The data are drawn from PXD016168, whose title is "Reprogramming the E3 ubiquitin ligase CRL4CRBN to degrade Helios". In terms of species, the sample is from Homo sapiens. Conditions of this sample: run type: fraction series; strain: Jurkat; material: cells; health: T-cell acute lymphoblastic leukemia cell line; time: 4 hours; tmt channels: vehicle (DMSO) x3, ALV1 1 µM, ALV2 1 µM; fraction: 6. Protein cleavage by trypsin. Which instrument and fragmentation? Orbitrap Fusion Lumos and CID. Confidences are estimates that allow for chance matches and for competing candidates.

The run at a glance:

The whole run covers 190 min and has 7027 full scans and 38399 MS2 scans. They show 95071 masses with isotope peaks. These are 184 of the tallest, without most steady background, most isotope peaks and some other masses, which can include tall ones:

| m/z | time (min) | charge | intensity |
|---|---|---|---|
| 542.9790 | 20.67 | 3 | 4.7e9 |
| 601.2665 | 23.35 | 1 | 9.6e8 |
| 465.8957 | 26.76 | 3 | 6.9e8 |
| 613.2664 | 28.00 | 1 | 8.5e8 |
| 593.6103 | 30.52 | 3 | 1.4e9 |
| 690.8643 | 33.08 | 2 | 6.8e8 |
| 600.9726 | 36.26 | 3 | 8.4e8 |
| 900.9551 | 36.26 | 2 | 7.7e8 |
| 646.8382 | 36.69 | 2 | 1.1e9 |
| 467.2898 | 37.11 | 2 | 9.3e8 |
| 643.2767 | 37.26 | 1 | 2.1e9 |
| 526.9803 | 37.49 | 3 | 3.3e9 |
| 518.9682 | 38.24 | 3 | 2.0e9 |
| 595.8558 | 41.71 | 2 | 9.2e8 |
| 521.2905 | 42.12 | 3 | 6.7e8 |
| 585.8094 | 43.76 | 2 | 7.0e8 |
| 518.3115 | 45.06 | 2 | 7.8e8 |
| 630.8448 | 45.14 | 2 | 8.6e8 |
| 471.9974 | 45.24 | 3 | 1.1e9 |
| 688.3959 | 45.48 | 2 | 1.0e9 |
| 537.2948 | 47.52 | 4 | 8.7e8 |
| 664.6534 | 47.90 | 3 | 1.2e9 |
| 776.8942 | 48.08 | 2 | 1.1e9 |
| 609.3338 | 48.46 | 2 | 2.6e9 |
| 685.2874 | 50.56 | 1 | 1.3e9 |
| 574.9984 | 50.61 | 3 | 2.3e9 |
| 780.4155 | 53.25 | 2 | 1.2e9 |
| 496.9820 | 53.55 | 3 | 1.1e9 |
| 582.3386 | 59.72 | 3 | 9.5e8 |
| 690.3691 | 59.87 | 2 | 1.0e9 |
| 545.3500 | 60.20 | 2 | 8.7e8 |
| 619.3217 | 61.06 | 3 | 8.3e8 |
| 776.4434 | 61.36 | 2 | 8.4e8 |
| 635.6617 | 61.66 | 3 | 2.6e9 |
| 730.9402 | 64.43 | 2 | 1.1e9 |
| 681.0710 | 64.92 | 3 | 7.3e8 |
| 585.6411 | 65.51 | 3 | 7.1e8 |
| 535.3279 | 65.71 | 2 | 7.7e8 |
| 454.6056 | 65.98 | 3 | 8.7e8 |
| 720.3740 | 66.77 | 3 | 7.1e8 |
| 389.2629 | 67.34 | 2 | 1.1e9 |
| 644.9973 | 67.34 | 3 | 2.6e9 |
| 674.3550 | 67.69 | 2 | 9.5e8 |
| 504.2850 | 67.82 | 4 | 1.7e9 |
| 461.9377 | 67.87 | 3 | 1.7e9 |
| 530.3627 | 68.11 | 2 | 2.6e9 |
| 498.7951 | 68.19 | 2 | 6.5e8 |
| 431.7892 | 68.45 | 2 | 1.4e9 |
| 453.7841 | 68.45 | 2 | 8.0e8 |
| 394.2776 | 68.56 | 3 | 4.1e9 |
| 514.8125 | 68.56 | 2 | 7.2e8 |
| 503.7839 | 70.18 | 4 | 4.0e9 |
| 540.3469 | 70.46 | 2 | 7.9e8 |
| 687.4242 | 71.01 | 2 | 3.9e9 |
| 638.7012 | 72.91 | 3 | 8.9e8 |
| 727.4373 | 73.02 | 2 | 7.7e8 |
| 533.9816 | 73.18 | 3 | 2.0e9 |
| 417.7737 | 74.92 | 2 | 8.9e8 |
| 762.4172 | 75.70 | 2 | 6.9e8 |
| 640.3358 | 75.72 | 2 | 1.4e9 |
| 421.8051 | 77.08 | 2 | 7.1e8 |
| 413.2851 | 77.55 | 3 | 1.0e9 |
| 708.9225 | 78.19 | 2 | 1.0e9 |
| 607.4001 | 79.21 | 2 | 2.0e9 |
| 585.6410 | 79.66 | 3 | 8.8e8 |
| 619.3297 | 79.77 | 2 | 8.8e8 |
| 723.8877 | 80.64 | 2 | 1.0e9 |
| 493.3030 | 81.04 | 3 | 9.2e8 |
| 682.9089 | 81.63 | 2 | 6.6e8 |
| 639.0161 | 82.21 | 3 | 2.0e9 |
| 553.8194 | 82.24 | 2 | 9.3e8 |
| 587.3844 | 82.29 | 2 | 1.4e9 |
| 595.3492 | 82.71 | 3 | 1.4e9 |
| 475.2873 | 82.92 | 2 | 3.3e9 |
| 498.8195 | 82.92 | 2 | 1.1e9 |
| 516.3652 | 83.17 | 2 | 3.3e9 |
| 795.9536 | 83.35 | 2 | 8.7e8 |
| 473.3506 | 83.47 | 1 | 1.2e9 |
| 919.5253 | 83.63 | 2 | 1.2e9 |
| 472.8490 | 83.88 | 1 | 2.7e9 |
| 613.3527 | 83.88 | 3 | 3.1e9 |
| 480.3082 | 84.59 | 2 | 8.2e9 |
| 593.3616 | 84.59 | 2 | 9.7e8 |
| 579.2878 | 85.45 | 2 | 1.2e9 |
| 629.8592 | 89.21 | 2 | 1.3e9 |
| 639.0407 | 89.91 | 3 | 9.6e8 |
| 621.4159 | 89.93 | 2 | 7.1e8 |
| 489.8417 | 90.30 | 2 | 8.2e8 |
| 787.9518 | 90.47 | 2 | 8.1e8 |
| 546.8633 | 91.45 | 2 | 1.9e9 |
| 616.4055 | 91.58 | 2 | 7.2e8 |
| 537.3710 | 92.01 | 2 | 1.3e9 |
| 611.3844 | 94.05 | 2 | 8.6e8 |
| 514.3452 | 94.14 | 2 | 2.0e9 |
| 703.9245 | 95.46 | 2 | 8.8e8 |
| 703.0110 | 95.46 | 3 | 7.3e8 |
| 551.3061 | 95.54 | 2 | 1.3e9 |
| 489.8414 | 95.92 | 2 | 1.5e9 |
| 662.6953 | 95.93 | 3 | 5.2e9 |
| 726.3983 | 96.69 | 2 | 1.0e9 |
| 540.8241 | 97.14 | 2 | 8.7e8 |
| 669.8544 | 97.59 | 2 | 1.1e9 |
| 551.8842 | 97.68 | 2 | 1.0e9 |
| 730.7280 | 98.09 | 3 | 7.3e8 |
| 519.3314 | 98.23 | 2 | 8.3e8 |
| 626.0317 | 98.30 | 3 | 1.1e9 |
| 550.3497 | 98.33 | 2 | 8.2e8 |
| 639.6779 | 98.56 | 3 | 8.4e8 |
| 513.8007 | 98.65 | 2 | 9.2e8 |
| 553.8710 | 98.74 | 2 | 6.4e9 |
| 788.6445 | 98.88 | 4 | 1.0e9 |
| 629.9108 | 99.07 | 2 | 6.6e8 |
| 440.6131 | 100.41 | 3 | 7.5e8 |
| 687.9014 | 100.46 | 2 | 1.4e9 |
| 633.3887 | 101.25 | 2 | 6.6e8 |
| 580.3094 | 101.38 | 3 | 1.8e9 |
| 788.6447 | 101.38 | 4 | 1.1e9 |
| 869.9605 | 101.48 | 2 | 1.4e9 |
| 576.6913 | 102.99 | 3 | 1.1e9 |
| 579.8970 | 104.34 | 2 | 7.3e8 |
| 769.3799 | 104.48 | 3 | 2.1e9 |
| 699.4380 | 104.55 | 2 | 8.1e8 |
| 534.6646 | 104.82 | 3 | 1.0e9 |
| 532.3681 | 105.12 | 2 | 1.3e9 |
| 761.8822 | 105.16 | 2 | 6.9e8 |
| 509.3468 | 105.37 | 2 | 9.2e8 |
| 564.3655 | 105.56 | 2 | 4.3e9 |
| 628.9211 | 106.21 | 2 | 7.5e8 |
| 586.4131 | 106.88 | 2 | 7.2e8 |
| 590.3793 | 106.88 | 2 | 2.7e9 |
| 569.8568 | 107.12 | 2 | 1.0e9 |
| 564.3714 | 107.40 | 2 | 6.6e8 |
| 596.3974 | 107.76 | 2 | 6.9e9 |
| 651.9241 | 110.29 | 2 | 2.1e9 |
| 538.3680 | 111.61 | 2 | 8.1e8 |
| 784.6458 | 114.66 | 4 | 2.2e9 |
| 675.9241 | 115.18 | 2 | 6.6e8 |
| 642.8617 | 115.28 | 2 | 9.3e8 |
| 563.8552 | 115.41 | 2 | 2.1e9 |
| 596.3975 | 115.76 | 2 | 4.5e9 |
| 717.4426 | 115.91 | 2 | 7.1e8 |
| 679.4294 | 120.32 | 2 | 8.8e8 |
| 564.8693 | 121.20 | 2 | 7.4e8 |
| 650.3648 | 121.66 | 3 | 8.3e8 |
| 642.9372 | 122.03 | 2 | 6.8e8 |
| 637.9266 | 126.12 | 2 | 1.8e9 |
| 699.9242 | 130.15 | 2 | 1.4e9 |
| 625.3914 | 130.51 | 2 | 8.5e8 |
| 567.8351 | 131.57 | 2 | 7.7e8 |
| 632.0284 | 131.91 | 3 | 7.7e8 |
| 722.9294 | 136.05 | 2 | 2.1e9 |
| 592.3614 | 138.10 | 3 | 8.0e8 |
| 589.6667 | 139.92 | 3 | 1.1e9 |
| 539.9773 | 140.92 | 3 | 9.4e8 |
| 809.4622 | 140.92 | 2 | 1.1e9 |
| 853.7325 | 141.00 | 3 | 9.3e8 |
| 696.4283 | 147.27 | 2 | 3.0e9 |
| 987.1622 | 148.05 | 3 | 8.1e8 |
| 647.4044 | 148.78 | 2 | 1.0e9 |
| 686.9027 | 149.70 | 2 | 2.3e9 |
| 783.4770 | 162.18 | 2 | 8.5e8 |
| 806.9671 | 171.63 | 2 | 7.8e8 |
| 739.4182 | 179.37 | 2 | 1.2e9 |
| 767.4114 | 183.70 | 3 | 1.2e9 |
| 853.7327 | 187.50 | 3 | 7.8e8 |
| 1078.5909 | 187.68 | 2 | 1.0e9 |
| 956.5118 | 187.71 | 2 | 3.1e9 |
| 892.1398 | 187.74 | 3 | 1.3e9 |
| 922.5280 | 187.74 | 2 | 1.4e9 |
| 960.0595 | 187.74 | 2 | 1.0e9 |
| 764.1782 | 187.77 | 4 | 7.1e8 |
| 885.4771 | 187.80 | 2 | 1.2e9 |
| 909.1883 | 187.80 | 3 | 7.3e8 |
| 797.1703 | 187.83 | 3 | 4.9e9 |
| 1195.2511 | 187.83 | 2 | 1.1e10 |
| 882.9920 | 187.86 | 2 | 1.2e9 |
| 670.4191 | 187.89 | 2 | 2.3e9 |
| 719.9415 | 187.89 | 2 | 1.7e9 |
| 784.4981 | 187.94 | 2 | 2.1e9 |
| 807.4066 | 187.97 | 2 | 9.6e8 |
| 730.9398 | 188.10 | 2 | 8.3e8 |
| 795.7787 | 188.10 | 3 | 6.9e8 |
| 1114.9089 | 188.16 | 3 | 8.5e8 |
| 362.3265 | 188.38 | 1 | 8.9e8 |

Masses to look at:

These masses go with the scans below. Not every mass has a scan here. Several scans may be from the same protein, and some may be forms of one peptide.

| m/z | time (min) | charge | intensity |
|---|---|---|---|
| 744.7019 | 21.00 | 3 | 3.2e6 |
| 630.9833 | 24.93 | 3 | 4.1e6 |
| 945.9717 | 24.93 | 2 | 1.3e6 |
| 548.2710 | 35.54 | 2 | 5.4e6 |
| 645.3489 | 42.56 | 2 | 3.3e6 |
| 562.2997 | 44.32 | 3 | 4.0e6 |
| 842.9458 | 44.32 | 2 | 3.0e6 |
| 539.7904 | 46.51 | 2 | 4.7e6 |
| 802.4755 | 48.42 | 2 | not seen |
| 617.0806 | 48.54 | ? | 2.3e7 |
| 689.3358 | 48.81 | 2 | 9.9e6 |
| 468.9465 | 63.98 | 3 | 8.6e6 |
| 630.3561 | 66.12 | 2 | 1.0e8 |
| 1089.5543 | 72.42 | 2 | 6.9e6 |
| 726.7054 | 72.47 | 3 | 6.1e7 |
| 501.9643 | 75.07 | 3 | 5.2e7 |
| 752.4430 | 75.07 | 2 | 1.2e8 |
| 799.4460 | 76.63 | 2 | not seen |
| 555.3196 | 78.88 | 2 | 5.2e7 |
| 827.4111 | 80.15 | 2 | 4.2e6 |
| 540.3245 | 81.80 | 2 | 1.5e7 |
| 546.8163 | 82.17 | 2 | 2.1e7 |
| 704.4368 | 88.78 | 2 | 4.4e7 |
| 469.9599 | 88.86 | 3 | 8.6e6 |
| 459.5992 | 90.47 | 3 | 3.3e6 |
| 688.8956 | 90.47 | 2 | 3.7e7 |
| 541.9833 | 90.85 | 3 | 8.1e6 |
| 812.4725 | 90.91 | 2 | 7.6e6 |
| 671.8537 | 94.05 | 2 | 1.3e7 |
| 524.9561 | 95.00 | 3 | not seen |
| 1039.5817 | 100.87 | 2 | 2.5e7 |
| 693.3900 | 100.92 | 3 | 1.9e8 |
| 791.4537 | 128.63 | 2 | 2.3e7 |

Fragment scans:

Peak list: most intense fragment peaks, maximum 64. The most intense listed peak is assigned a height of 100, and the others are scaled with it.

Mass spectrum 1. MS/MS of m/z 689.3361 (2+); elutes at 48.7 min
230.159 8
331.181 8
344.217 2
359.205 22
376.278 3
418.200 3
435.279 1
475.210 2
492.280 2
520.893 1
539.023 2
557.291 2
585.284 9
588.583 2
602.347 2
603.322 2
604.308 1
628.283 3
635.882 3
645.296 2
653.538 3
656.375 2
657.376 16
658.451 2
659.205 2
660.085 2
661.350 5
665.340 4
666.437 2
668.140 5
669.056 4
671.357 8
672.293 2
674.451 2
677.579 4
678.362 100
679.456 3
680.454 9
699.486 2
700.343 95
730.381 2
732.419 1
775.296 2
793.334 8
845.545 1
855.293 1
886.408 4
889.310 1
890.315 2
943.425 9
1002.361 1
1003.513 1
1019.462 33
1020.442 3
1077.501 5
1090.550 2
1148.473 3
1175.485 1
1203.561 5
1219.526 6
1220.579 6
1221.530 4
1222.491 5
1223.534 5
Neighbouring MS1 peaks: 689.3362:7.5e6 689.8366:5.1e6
Best hit: (+229.16)-EPEDWGPYR (0.99)
Source protein: Spermatogenesis-associated protein 33 (SPATA33, Q96N06)
Annotated peaks: 359.205: b1+, 418.200: y3-NH3+, 557.291: a3+, 678.362: y5+, 700.343: b4+, 793.334: y6+, 886.408: b5+, 943.425: b6+, 1019.462: y8+, 1203.561: b8+

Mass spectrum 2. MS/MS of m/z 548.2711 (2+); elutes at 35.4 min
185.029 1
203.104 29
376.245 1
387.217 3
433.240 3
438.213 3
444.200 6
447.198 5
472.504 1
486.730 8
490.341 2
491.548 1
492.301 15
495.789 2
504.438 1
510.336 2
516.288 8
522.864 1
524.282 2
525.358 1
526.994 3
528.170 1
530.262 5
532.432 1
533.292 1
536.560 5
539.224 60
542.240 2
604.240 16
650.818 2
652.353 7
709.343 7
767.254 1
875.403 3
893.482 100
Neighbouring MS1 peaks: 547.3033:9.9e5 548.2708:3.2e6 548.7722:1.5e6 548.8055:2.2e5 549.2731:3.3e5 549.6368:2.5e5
Best hit: (+229.16)-VYC(+57.02)GPSPS (0.99)
Source protein: Host cell factor 1 (HCFC1, P51610)
Annotated peaks: 203.104: y2+, 444.200: y5+, 492.301: b2+, 604.240: y6+, 652.353: b3+, 709.343: b4+, 875.403: b6-H2O+

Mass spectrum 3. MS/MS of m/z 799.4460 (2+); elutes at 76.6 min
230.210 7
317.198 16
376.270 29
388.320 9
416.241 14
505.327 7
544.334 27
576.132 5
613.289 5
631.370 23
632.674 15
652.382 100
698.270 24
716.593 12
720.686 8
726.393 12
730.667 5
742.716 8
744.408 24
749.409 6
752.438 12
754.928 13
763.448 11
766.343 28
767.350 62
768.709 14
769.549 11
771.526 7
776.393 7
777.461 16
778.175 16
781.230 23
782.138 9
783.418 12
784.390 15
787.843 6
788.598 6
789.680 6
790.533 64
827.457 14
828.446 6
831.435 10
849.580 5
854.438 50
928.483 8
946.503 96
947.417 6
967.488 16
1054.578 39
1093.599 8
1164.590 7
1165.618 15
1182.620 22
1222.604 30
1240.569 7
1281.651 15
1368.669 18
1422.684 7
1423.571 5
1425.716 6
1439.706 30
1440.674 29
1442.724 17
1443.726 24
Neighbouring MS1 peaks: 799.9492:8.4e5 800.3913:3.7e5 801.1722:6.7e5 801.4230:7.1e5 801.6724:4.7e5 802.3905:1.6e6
Best hit: (+229.16)-SVQSISDFEK(+229.16) (0.99)
Source protein: Protein AATF (AATF, Q9NY61)
Annotated peaks: 317.198: b1+, 376.270: y1+, 505.327: y2+, 544.334: b3+, 631.370: b4+, 652.382: y3+, 749.409: y4-H2O+, 854.438: y5+, 928.483: b7-H2O+, 946.503: b7+, 1054.578: y7+, 1093.599: b8+, 1164.590: y8-H2O+, 1165.618: y8-NH3+, 1182.620: y8+, 1222.604: b9+, 1281.651: y9+

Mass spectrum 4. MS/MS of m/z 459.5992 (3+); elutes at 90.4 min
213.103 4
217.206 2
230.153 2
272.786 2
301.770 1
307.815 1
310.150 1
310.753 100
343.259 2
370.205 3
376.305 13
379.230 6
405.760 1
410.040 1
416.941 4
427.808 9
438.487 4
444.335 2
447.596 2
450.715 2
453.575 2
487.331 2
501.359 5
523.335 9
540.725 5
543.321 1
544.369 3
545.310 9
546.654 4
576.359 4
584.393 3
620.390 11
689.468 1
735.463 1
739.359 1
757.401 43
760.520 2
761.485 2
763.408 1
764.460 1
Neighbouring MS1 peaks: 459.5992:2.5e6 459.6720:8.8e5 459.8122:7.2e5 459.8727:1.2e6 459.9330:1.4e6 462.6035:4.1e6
Best hit: (+229.16)-LDSPDPFK(+229.16) (0.99)
Source protein: Epidermal growth factor receptor substrate 15 (EPS15, P42566)
Annotated peaks: 343.259: b1+, 453.575: prec-H2O+++, 523.335: y2+, 545.310: b3+, 620.390: y3+, 739.359: b5-H2O+, 757.401: b5+

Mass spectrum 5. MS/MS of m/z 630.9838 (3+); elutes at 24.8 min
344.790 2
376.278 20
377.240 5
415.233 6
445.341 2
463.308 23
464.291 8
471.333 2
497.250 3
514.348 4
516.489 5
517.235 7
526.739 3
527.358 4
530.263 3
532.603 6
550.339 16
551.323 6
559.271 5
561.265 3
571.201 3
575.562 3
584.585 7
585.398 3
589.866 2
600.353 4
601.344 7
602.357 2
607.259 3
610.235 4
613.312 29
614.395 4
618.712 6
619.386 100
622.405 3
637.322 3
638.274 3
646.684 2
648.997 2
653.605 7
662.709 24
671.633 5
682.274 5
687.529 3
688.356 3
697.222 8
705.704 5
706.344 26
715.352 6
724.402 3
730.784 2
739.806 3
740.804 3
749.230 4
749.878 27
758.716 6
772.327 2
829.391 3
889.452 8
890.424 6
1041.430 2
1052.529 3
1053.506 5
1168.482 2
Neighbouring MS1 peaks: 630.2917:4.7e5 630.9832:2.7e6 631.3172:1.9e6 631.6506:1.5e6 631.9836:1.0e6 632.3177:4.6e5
Best hit: (+229.16)-QIESSDYDSSSSK(+229.16) (0.99)
Source protein: Inhibitor of growth protein 4 (ING4, Q9UNL4)
Annotated peaks: 376.278: y1+, 463.308: y2+, 550.339: y3+, 559.271: y8++, 600.353: b3+, 724.402: y5+, 889.452: b6+, 1052.529: b7+

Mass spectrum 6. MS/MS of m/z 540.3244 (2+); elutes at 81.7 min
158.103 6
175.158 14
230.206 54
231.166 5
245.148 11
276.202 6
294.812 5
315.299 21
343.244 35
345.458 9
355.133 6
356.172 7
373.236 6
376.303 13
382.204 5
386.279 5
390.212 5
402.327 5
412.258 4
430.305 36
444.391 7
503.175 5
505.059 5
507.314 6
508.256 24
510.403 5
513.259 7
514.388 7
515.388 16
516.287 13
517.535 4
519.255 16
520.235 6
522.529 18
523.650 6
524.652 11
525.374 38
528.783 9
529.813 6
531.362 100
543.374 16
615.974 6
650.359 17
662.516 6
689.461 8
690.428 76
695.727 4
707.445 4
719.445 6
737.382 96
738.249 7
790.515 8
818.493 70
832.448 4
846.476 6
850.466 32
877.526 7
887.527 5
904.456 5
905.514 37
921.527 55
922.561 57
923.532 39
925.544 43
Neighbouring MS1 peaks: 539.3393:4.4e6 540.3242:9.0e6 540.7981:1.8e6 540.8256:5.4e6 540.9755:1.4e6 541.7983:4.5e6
Best hit: (+229.16)-LSLFQSR (0.99)
Source protein: F-BAR and double SH3 domains protein 2 (FCHSD2, O94868)
Annotated peaks: 343.244: b1+, 390.212: y3+, 412.258: b2-H2O+, 515.388: a3+, 519.255: y4-H2O+, 520.235: y4-NH3+, 525.374: b3-H2O+, 543.374: b3+, 650.359: y5+, 690.428: b4+, 737.382: y6+, 818.493: b5+, 877.526: a6+, 887.527: b6-H2O+, 905.514: b6+

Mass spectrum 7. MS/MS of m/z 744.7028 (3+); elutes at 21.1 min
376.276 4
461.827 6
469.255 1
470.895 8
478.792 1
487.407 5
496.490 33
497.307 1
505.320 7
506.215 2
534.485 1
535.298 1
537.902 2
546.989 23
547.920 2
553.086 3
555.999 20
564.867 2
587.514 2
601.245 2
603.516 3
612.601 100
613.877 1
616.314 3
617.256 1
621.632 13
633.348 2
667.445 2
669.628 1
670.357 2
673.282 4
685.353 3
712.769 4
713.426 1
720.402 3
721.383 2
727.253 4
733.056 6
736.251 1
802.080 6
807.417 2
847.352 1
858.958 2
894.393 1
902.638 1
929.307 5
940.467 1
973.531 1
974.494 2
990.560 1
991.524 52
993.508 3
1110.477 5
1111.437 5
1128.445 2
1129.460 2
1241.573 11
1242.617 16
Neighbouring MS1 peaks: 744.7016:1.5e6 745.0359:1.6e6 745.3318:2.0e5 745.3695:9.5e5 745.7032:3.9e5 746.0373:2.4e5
Best hit: (+229.16)-M(+15.99)SQC(+57.02)TSSTIPSSSQEK(+229.16) (0.90)
Source protein: Nuclear receptor coactivator 3 (NCOA3, Q9Y6Q9)
Annotated peaks: 376.276: y1+, 505.320: y2+, 720.402: y4+, 807.417: y5+, 973.531: y7-H2O+, 974.494: y7-NH3+, 991.524: y7+, 1110.477: b8-H2O+, 1111.437: b8-NH3+, 1241.573: b9+

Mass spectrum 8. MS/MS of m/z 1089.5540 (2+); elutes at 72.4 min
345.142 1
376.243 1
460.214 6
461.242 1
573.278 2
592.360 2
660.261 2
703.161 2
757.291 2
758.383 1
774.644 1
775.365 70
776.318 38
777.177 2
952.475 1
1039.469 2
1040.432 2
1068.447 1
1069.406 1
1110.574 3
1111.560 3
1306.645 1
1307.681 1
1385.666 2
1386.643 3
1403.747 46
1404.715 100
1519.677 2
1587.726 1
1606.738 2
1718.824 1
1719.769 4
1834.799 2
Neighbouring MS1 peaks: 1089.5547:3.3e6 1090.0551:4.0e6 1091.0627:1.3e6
Best hit: (+229.16)-DDLSDPPVASSC(+57.02)ISEK(+229.16) (0.90)
Source protein: Spindle and kinetochore-associated protein 3 (SKA3, Q8IX90)
Annotated peaks: 460.214: b2+, 592.360: y3+, 775.365: b5+, 952.475: y6+, 1110.574: y8+, 1111.560: y8+ isotope, 1306.645: y10+, 1385.666: y11-H2O+, 1386.643: y11-NH3+, 1403.747: y11+, 1587.726: y13-H2O+, 1718.824: y14+

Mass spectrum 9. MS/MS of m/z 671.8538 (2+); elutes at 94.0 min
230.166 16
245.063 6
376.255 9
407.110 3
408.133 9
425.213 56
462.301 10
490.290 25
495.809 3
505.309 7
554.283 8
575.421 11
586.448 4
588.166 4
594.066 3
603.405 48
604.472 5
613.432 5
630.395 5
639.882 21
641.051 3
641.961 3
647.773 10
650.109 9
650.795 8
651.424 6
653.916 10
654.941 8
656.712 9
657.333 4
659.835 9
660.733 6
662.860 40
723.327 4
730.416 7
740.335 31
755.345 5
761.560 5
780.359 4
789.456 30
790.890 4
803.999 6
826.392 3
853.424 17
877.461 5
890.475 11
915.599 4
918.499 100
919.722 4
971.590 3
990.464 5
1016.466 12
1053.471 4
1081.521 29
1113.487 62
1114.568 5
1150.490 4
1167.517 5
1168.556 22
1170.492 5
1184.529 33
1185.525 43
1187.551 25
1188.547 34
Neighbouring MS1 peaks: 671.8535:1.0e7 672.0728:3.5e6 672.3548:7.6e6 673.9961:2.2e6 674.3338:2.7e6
Best hit: (+229.16)-PYIWEYSR (0.99)
Source protein: Bifunctional glutamate/proline--tRNA ligase (EPRS1, P07814)
Annotated peaks: 230.166: tag ion, 425.213: y3+, 462.301: a2+, 490.290: b2+, 662.860: prec-H2O++, 723.327: y5-NH3+, 740.335: y5+, 789.456: b4+, 853.424: y6+, 918.499: b5+, 1016.466: y7+, 1081.521: b6+, 1168.556: b7+

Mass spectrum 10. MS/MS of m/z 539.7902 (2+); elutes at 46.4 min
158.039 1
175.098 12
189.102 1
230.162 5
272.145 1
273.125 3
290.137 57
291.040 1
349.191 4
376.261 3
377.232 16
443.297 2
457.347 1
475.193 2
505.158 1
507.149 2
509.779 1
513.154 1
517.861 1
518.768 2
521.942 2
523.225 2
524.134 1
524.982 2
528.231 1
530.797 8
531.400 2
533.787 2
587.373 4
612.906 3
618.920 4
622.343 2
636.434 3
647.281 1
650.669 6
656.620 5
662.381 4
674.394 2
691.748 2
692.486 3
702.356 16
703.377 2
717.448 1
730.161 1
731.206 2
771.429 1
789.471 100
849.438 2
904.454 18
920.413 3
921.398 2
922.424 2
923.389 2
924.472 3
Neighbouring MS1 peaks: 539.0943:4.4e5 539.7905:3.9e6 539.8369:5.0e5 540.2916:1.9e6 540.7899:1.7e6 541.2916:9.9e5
Best hit: (+229.16)-FPISDDR (0.99)
Source protein: Kinesin-like protein KIF20B (KIF20B, Q96Q89)
Annotated peaks: 272.145: y2-H2O+, 273.125: y2-NH3+, 290.137: y2+, 377.232: b1+, 475.193: y4-NH3+, 528.231: int(PISDD), 530.797: prec-H2O++, 587.373: b3+, 674.394: b4+, 702.356: y6+, 771.429: b5-H2O+, 904.454: b6+

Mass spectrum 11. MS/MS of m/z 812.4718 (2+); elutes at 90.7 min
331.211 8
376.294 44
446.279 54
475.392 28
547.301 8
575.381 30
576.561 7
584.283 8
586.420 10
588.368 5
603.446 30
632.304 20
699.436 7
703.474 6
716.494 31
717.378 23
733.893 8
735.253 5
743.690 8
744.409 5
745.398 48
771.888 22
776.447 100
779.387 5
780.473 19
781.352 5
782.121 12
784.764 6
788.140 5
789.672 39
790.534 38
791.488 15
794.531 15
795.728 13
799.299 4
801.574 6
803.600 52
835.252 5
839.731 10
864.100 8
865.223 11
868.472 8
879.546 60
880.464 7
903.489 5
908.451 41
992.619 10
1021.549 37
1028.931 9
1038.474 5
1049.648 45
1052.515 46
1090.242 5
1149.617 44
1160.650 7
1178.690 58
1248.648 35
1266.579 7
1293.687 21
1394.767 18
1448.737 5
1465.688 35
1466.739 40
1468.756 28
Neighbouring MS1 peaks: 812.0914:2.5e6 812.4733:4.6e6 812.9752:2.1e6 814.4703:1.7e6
Best hit: (+229.16)-TDEGIYLQVK(+229.16) (0.99)
Source protein: Protein TASOR 2 (TASOR2, Q5VWN6)
Annotated peaks: 331.211: b1+, 547.301: a3+, 632.304: b4+, 699.436: y4-NH3+, 716.494: y4+, 745.398: b5+, 879.546: y5+, 880.464: a6+, 908.451: b6+, 992.619: y6+, 1021.549: b7+, 1049.648: y7+, 1149.617: b8+, 1160.650: y8-H2O+, 1178.690: y8+, 1248.648: b9+, 1293.687: y9+

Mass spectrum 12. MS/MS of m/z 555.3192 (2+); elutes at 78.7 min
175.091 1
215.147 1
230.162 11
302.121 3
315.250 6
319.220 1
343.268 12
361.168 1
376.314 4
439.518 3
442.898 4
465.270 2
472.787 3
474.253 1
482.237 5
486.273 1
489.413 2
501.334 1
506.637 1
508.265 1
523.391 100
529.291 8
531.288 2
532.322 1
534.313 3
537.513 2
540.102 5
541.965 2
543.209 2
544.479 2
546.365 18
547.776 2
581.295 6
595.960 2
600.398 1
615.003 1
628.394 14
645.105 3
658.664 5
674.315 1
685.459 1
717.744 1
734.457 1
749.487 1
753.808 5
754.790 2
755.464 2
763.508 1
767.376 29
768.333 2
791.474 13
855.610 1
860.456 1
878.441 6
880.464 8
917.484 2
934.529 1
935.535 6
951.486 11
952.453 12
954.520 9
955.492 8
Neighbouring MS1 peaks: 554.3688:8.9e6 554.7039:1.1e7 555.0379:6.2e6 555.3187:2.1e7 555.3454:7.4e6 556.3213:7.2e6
Best hit: (+229.16)-LWVYSGR (0.99)
Source protein: DNA primase small subunit (PRIM1, P49642)
Annotated peaks: 315.250: a1+, 482.237: y4+, 501.334: a2+, 581.295: y5+, 600.398: a3+, 628.394: b3+, 767.376: y6+, 791.474: b4+, 860.456: b5-H2O+, 917.484: b6-H2O+, 935.535: b6+

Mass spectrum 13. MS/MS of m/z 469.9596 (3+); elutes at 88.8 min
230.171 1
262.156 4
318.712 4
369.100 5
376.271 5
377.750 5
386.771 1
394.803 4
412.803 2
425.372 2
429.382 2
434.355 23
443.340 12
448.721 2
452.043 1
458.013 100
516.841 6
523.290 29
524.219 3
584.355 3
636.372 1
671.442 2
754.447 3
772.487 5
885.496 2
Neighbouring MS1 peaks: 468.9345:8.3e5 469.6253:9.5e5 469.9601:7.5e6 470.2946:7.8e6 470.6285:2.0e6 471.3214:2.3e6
Best hit: (+229.16)-QLLSTIM(+15.99)K(+229.16) (0.85); else anything else (0.15)
Source protein: Nucleolar protein 11 (NOL11, Q9H8H0)
Annotated peaks: 230.171: tag ion, 262.156: y2++, 318.712: y3++, 376.271: y1+, 636.372: y3+, 671.442: b4+, 754.447: b5-H2O+, 772.487: b5+

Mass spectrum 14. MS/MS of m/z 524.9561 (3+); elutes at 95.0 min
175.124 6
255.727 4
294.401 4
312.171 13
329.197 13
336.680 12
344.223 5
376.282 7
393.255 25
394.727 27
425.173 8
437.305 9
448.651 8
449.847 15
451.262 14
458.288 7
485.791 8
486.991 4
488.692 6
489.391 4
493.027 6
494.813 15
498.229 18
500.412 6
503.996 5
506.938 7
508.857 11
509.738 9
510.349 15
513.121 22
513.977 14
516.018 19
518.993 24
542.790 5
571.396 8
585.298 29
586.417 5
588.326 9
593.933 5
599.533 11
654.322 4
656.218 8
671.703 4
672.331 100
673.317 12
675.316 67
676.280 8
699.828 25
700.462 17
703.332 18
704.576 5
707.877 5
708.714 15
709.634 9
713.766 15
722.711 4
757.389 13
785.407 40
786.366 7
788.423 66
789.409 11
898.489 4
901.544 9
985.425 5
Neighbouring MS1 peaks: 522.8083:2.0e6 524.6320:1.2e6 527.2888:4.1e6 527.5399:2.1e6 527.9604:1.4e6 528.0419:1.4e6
Best hit: (+229.16)-NPSFLISSWHR (0.99)
Source protein: Ral GTPase-activating protein subunit alpha-2 (RALGAPA2, Q2PPJ7)
Annotated peaks: 175.124: y1+, 312.171: y2+, 336.680: y5++, 344.223: b1+, 585.298: y4+, 654.322: y5-H2O+, 672.331: y5+, 785.407: y6+, 788.423: b5+, 898.489: y7+, 901.544: b6+

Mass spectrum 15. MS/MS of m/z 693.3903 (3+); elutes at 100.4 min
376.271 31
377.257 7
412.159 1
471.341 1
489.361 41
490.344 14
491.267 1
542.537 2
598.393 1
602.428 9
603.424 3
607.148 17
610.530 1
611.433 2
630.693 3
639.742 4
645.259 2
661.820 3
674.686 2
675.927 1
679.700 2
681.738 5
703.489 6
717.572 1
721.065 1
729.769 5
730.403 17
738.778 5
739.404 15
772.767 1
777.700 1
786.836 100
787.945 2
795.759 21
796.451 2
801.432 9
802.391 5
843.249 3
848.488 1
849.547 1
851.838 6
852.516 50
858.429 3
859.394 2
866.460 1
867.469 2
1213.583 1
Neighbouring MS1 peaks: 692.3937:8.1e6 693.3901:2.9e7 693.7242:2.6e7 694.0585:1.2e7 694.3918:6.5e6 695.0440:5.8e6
Best hit: (+229.16)-QTGEGVGPQEYTLLK(+229.16) (0.90)
Source protein: Leucine--tRNA ligase, cytoplasmic (LARS1, Q9P2J5)
Annotated peaks: 376.271: y1+, 471.341: y2-H2O+, 489.361: y2+, 602.428: y3+, 603.424: y3+ isotope, 703.489: y4+, 801.432: b6+, 849.547: y5-NH3+, 858.429: b7+

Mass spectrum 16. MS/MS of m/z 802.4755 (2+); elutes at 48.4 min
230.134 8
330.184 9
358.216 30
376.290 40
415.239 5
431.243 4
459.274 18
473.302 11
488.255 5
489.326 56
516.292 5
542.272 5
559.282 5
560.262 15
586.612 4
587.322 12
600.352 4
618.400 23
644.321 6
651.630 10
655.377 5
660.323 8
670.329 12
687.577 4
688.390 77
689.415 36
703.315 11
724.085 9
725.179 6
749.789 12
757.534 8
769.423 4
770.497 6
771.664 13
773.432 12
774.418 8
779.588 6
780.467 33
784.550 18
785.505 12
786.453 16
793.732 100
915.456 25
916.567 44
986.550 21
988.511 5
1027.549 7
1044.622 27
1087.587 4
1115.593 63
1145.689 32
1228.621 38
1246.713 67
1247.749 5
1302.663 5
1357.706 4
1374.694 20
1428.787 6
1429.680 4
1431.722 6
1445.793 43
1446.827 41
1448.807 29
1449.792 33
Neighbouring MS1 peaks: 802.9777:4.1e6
Best hit: (+229.16)-QTTQINAELK(+229.16) (0.99)
Source protein: Oxidoreductase NAD-binding domain-containing protein 1 (OXNAD1, Q96HP4)
Annotated peaks: 459.274: b2+, 618.400: y3+, 688.390: b4+, 786.453: y5-NH3+, 916.567: y6+, 986.550: b7+, 1044.622: y7+, 1087.587: a8+, 1115.593: b8+, 1145.689: y8+, 1246.713: y9+

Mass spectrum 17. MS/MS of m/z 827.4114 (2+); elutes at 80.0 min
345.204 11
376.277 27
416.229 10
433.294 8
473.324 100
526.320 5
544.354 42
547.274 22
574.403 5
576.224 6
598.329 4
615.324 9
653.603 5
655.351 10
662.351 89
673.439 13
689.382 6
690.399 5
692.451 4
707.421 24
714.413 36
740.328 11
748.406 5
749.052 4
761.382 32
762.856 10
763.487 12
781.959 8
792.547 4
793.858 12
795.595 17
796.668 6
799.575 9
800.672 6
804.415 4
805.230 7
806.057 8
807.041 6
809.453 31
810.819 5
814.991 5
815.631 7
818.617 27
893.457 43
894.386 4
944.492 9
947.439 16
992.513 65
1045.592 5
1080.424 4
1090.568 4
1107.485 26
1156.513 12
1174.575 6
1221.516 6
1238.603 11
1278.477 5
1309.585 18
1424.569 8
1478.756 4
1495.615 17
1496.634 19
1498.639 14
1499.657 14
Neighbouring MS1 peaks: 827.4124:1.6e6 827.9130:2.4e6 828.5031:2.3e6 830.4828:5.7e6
Best hit: (+229.16)-DAMDVWC(+57.02)NGK(+229.16) (0.99)
Source protein: Fas apoptotic inhibitory molecule 1 (FAIM, Q9NVQ4)
Annotated peaks: 345.204: b1+, 376.277: y1+, 416.229: b2+, 433.294: y2+, 547.274: b3+, 761.382: b5+, 893.457: y5+, 947.439: b6+, 992.513: y6+, 1107.485: b7+, 1221.516: b8+, 1238.603: y8+, 1309.585: y9+

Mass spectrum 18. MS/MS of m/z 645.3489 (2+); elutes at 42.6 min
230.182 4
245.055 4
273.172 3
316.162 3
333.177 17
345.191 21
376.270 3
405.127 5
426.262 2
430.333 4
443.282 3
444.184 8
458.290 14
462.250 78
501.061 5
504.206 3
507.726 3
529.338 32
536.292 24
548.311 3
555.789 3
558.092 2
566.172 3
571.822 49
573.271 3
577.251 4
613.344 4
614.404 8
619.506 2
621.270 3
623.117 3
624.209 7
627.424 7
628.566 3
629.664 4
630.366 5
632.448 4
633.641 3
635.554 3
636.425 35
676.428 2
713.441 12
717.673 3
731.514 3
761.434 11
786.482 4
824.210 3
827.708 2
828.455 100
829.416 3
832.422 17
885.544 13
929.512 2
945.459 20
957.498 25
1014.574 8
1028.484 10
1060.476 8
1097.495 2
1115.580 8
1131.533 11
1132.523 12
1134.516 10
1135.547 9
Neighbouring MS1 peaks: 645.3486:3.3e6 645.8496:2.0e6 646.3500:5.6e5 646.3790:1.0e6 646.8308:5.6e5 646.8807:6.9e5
Best hit: (+229.16)-DLALADEASR (0.99)
Source protein: NAD-dependent protein deacylase sirtuin-6 (SIRT6, Q8N6T7)
Annotated peaks: 316.162: y3-NH3+, 333.177: y3+, 345.191: b1+, 458.290: b2+, 529.338: b3+, 577.251: y5+, 713.441: b5+, 828.455: b6+, 832.422: y8+, 929.512: a7+, 957.498: b7+, 1115.580: b9+

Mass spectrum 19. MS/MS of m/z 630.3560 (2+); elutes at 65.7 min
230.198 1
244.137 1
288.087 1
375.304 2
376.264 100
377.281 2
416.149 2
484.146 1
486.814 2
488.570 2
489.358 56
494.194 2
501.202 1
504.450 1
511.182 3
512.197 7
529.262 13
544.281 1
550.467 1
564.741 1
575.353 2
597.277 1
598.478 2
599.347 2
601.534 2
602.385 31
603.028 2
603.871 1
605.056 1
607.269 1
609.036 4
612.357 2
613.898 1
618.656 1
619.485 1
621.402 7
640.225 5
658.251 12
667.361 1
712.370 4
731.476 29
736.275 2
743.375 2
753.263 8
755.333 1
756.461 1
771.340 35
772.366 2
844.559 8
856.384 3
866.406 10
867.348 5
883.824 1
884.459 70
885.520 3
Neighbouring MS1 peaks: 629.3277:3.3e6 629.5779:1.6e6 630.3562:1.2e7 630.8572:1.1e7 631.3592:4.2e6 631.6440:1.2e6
Best hit: GDDQLELIK(+229.16) (0.98)
Source protein: Heterogeneous nuclear ribonucleoproteins C1/C2 (HNRNPC, P07910) (or a close relative)
Annotated peaks: 288.087: b3+, 376.264: y1+, 416.149: b4+, 486.814: y6++, 489.358: y2+, 512.197: b5-NH3+, 640.225: b6-H2O+, 658.251: b6+, 731.476: y4+, 771.340: b7+, 844.559: y5+, 866.406: b8-H2O+, 884.459: b8+

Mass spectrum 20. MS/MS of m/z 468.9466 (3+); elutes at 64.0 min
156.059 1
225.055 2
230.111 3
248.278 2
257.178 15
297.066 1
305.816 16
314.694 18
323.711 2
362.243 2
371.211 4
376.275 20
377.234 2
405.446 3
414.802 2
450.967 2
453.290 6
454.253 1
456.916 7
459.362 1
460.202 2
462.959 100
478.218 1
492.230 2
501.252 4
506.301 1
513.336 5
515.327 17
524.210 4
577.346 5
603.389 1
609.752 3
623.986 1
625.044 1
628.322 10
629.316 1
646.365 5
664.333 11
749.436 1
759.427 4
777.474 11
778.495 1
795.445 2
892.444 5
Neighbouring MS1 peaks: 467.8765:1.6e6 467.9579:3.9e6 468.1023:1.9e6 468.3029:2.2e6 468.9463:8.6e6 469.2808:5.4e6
Best hit: (+229.16)-FTVSLN(+0.98)HK(+229.16) (0.98)
Source protein: Arf-GAP with coiled-coil, ANK repeat and PH domain-containing protein 1 (ACAP1, Q15027)
Annotated peaks: 257.178: y2++, 314.694: y3++, 376.275: y1+, 377.234: b1+, 462.959: prec-H2O+++, 506.301: y7-NH3++, 513.336: y2+, 577.346: b3+, 646.365: b4-H2O+, 777.474: b5+

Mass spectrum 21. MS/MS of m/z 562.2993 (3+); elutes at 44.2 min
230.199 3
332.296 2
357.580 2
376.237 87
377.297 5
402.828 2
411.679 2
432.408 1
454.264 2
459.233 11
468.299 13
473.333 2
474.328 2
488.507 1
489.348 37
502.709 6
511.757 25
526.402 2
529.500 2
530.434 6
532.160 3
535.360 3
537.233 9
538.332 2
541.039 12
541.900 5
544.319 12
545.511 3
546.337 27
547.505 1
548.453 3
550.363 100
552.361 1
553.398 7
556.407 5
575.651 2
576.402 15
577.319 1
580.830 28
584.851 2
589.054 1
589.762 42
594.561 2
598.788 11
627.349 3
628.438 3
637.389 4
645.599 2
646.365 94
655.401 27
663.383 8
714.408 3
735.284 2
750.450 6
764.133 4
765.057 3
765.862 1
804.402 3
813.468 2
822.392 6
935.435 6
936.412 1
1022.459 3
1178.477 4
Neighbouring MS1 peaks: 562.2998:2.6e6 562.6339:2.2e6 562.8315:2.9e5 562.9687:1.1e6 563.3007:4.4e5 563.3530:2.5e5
Best hit: (+229.16)-M(+15.99)DQDSLSSSLK(+229.16) (0.90)
Source protein: Squalene synthase (FDFT1, P37268)
Annotated peaks: 489.348: y2+, 576.402: y3+, 735.284: b4+, 750.450: y5+, 935.435: b6+, 1022.459: b7+, 1178.477: b9-H2O+

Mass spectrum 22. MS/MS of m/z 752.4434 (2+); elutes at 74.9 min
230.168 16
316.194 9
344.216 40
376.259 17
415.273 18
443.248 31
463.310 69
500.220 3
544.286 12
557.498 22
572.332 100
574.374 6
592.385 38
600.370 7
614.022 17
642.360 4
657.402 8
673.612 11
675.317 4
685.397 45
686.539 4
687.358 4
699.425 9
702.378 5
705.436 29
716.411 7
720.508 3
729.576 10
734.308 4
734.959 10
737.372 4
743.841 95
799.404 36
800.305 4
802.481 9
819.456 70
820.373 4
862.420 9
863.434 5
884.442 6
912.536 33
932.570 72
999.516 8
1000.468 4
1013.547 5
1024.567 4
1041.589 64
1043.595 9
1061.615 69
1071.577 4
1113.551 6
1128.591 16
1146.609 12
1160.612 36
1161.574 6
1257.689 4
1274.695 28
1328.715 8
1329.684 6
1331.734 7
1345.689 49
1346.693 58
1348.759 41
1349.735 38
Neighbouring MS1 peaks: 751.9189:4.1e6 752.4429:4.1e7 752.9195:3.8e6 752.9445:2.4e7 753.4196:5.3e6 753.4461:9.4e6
Best hit: (+229.16)-NVEINLESK(+229.16) (0.99)
Source protein: Telomere-associated protein RIF1 (RIF1, Q5UIP0)
Annotated peaks: 230.168: tag ion, 344.216: b1+, 463.310: y2+, 572.332: b3+, 685.397: b4+, 705.436: y4+, 802.481: y5-NH3+, 819.456: y5+, 912.536: b6+, 932.570: y6+, 1024.567: b7-NH3+, 1041.589: b7+, 1043.595: y7-H2O+, 1061.615: y7+, 1128.591: b8+

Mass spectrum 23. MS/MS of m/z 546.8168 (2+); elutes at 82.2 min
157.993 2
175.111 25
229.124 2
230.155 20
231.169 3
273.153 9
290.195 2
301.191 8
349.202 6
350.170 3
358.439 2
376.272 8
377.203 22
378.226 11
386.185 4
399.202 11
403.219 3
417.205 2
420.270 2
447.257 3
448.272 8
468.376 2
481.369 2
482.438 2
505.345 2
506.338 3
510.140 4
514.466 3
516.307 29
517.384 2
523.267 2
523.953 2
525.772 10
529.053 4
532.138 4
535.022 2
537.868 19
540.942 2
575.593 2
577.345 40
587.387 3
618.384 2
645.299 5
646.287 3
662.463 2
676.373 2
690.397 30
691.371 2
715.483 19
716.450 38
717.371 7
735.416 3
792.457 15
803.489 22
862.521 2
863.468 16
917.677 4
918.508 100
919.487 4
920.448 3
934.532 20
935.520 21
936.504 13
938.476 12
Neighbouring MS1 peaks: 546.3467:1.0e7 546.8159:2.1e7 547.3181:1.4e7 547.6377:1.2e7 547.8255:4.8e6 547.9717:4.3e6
Best hit: (+229.16)-AFEILDR (0.75); else (+229.16)-FAELLDR (0.25)
The evidence is split between these peptides.
Source protein: Kinesin-like protein KIF16B (KIF16B, Q96L93), if the peptide is right
Annotated peaks for the first candidate: 403.219: y3+, 420.270: a2+, 448.272: b2+, 516.307: y4+, 690.397: b4+, 803.489: b5+, 918.508: b6+

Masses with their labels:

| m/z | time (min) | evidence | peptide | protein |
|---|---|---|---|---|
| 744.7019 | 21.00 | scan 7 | (+229.16)-M(+15.99)SQC(+57.02)TSSTIPSSSQEK(+229.16) | NCOA3 |
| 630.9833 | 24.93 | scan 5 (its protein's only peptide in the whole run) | (+229.16)-QIESSDYDSSSSK(+229.16) | ING4 (rests on one peptide) |
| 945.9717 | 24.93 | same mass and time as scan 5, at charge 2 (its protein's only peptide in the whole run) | (+229.16)-QIESSDYDSSSSK(+229.16) | ING4 (rests on one peptide) |
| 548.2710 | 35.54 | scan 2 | (+229.16)-VYC(+57.02)GPSPS | HCFC1 |
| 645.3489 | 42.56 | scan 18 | (+229.16)-DLALADEASR | SIRT6 |
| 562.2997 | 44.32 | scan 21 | (+229.16)-M(+15.99)DQDSLSSSLK(+229.16) | FDFT1 |
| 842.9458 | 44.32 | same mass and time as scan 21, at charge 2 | (+229.16)-M(+15.99)DQDSLSSSLK(+229.16) | FDFT1 |
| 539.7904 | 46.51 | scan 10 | (+229.16)-FPISDDR | KIF20B |
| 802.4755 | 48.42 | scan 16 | (+229.16)-QTTQINAELK(+229.16) | OXNAD1 |
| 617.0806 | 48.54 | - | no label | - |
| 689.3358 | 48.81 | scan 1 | (+229.16)-EPEDWGPYR | SPATA33 |
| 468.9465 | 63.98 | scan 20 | (+229.16)-FTVSLN(+0.98)HK(+229.16) | ACAP1 |
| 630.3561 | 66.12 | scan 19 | GDDQLELIK(+229.16) | HNRNPC (or a close relative) |
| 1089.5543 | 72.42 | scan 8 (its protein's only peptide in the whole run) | (+229.16)-DDLSDPPVASSC(+57.02)ISEK(+229.16) | SKA3 (rests on one peptide) |
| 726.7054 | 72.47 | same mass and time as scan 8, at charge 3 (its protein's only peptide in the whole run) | (+229.16)-DDLSDPPVASSC(+57.02)ISEK(+229.16) | SKA3 (rests on one peptide) |
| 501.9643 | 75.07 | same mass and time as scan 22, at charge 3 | (+229.16)-NVEINLESK(+229.16) | RIF1 |
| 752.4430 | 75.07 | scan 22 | (+229.16)-NVEINLESK(+229.16) | RIF1 |
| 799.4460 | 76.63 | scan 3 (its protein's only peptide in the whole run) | (+229.16)-SVQSISDFEK(+229.16) | AATF (rests on one peptide) |
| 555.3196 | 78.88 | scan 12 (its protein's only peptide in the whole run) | (+229.16)-LWVYSGR | PRIM1 (rests on one peptide) |
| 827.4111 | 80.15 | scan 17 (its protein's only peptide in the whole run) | (+229.16)-DAMDVWC(+57.02)NGK(+229.16) | FAIM (rests on one peptide) |
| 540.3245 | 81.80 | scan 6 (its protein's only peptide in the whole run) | (+229.16)-LSLFQSR | FCHSD2 (rests on one peptide) |
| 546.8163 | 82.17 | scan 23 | (+229.16)-AFEILDR (uncertain) | KIF16B, if the peptide is right |
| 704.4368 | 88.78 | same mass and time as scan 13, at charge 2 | (+229.16)-QLLSTIM(+15.99)K(+229.16) | NOL11 |
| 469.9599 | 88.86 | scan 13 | (+229.16)-QLLSTIM(+15.99)K(+229.16) | NOL11 |
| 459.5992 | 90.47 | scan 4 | (+229.16)-LDSPDPFK(+229.16) | EPS15 |
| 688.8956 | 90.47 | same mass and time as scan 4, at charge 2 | (+229.16)-LDSPDPFK(+229.16) | EPS15 |
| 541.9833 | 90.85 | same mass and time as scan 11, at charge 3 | (+229.16)-TDEGIYLQVK(+229.16) | TASOR2 |
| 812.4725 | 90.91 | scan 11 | (+229.16)-TDEGIYLQVK(+229.16) | TASOR2 |
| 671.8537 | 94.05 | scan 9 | (+229.16)-PYIWEYSR | EPRS1 |
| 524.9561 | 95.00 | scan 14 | (+229.16)-NPSFLISSWHR | RALGAPA2 |
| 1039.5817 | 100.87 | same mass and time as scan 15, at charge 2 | (+229.16)-QTGEGVGPQEYTLLK(+229.16) | LARS1 |
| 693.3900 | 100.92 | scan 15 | (+229.16)-QTGEGVGPQEYTLLK(+229.16) | LARS1 |
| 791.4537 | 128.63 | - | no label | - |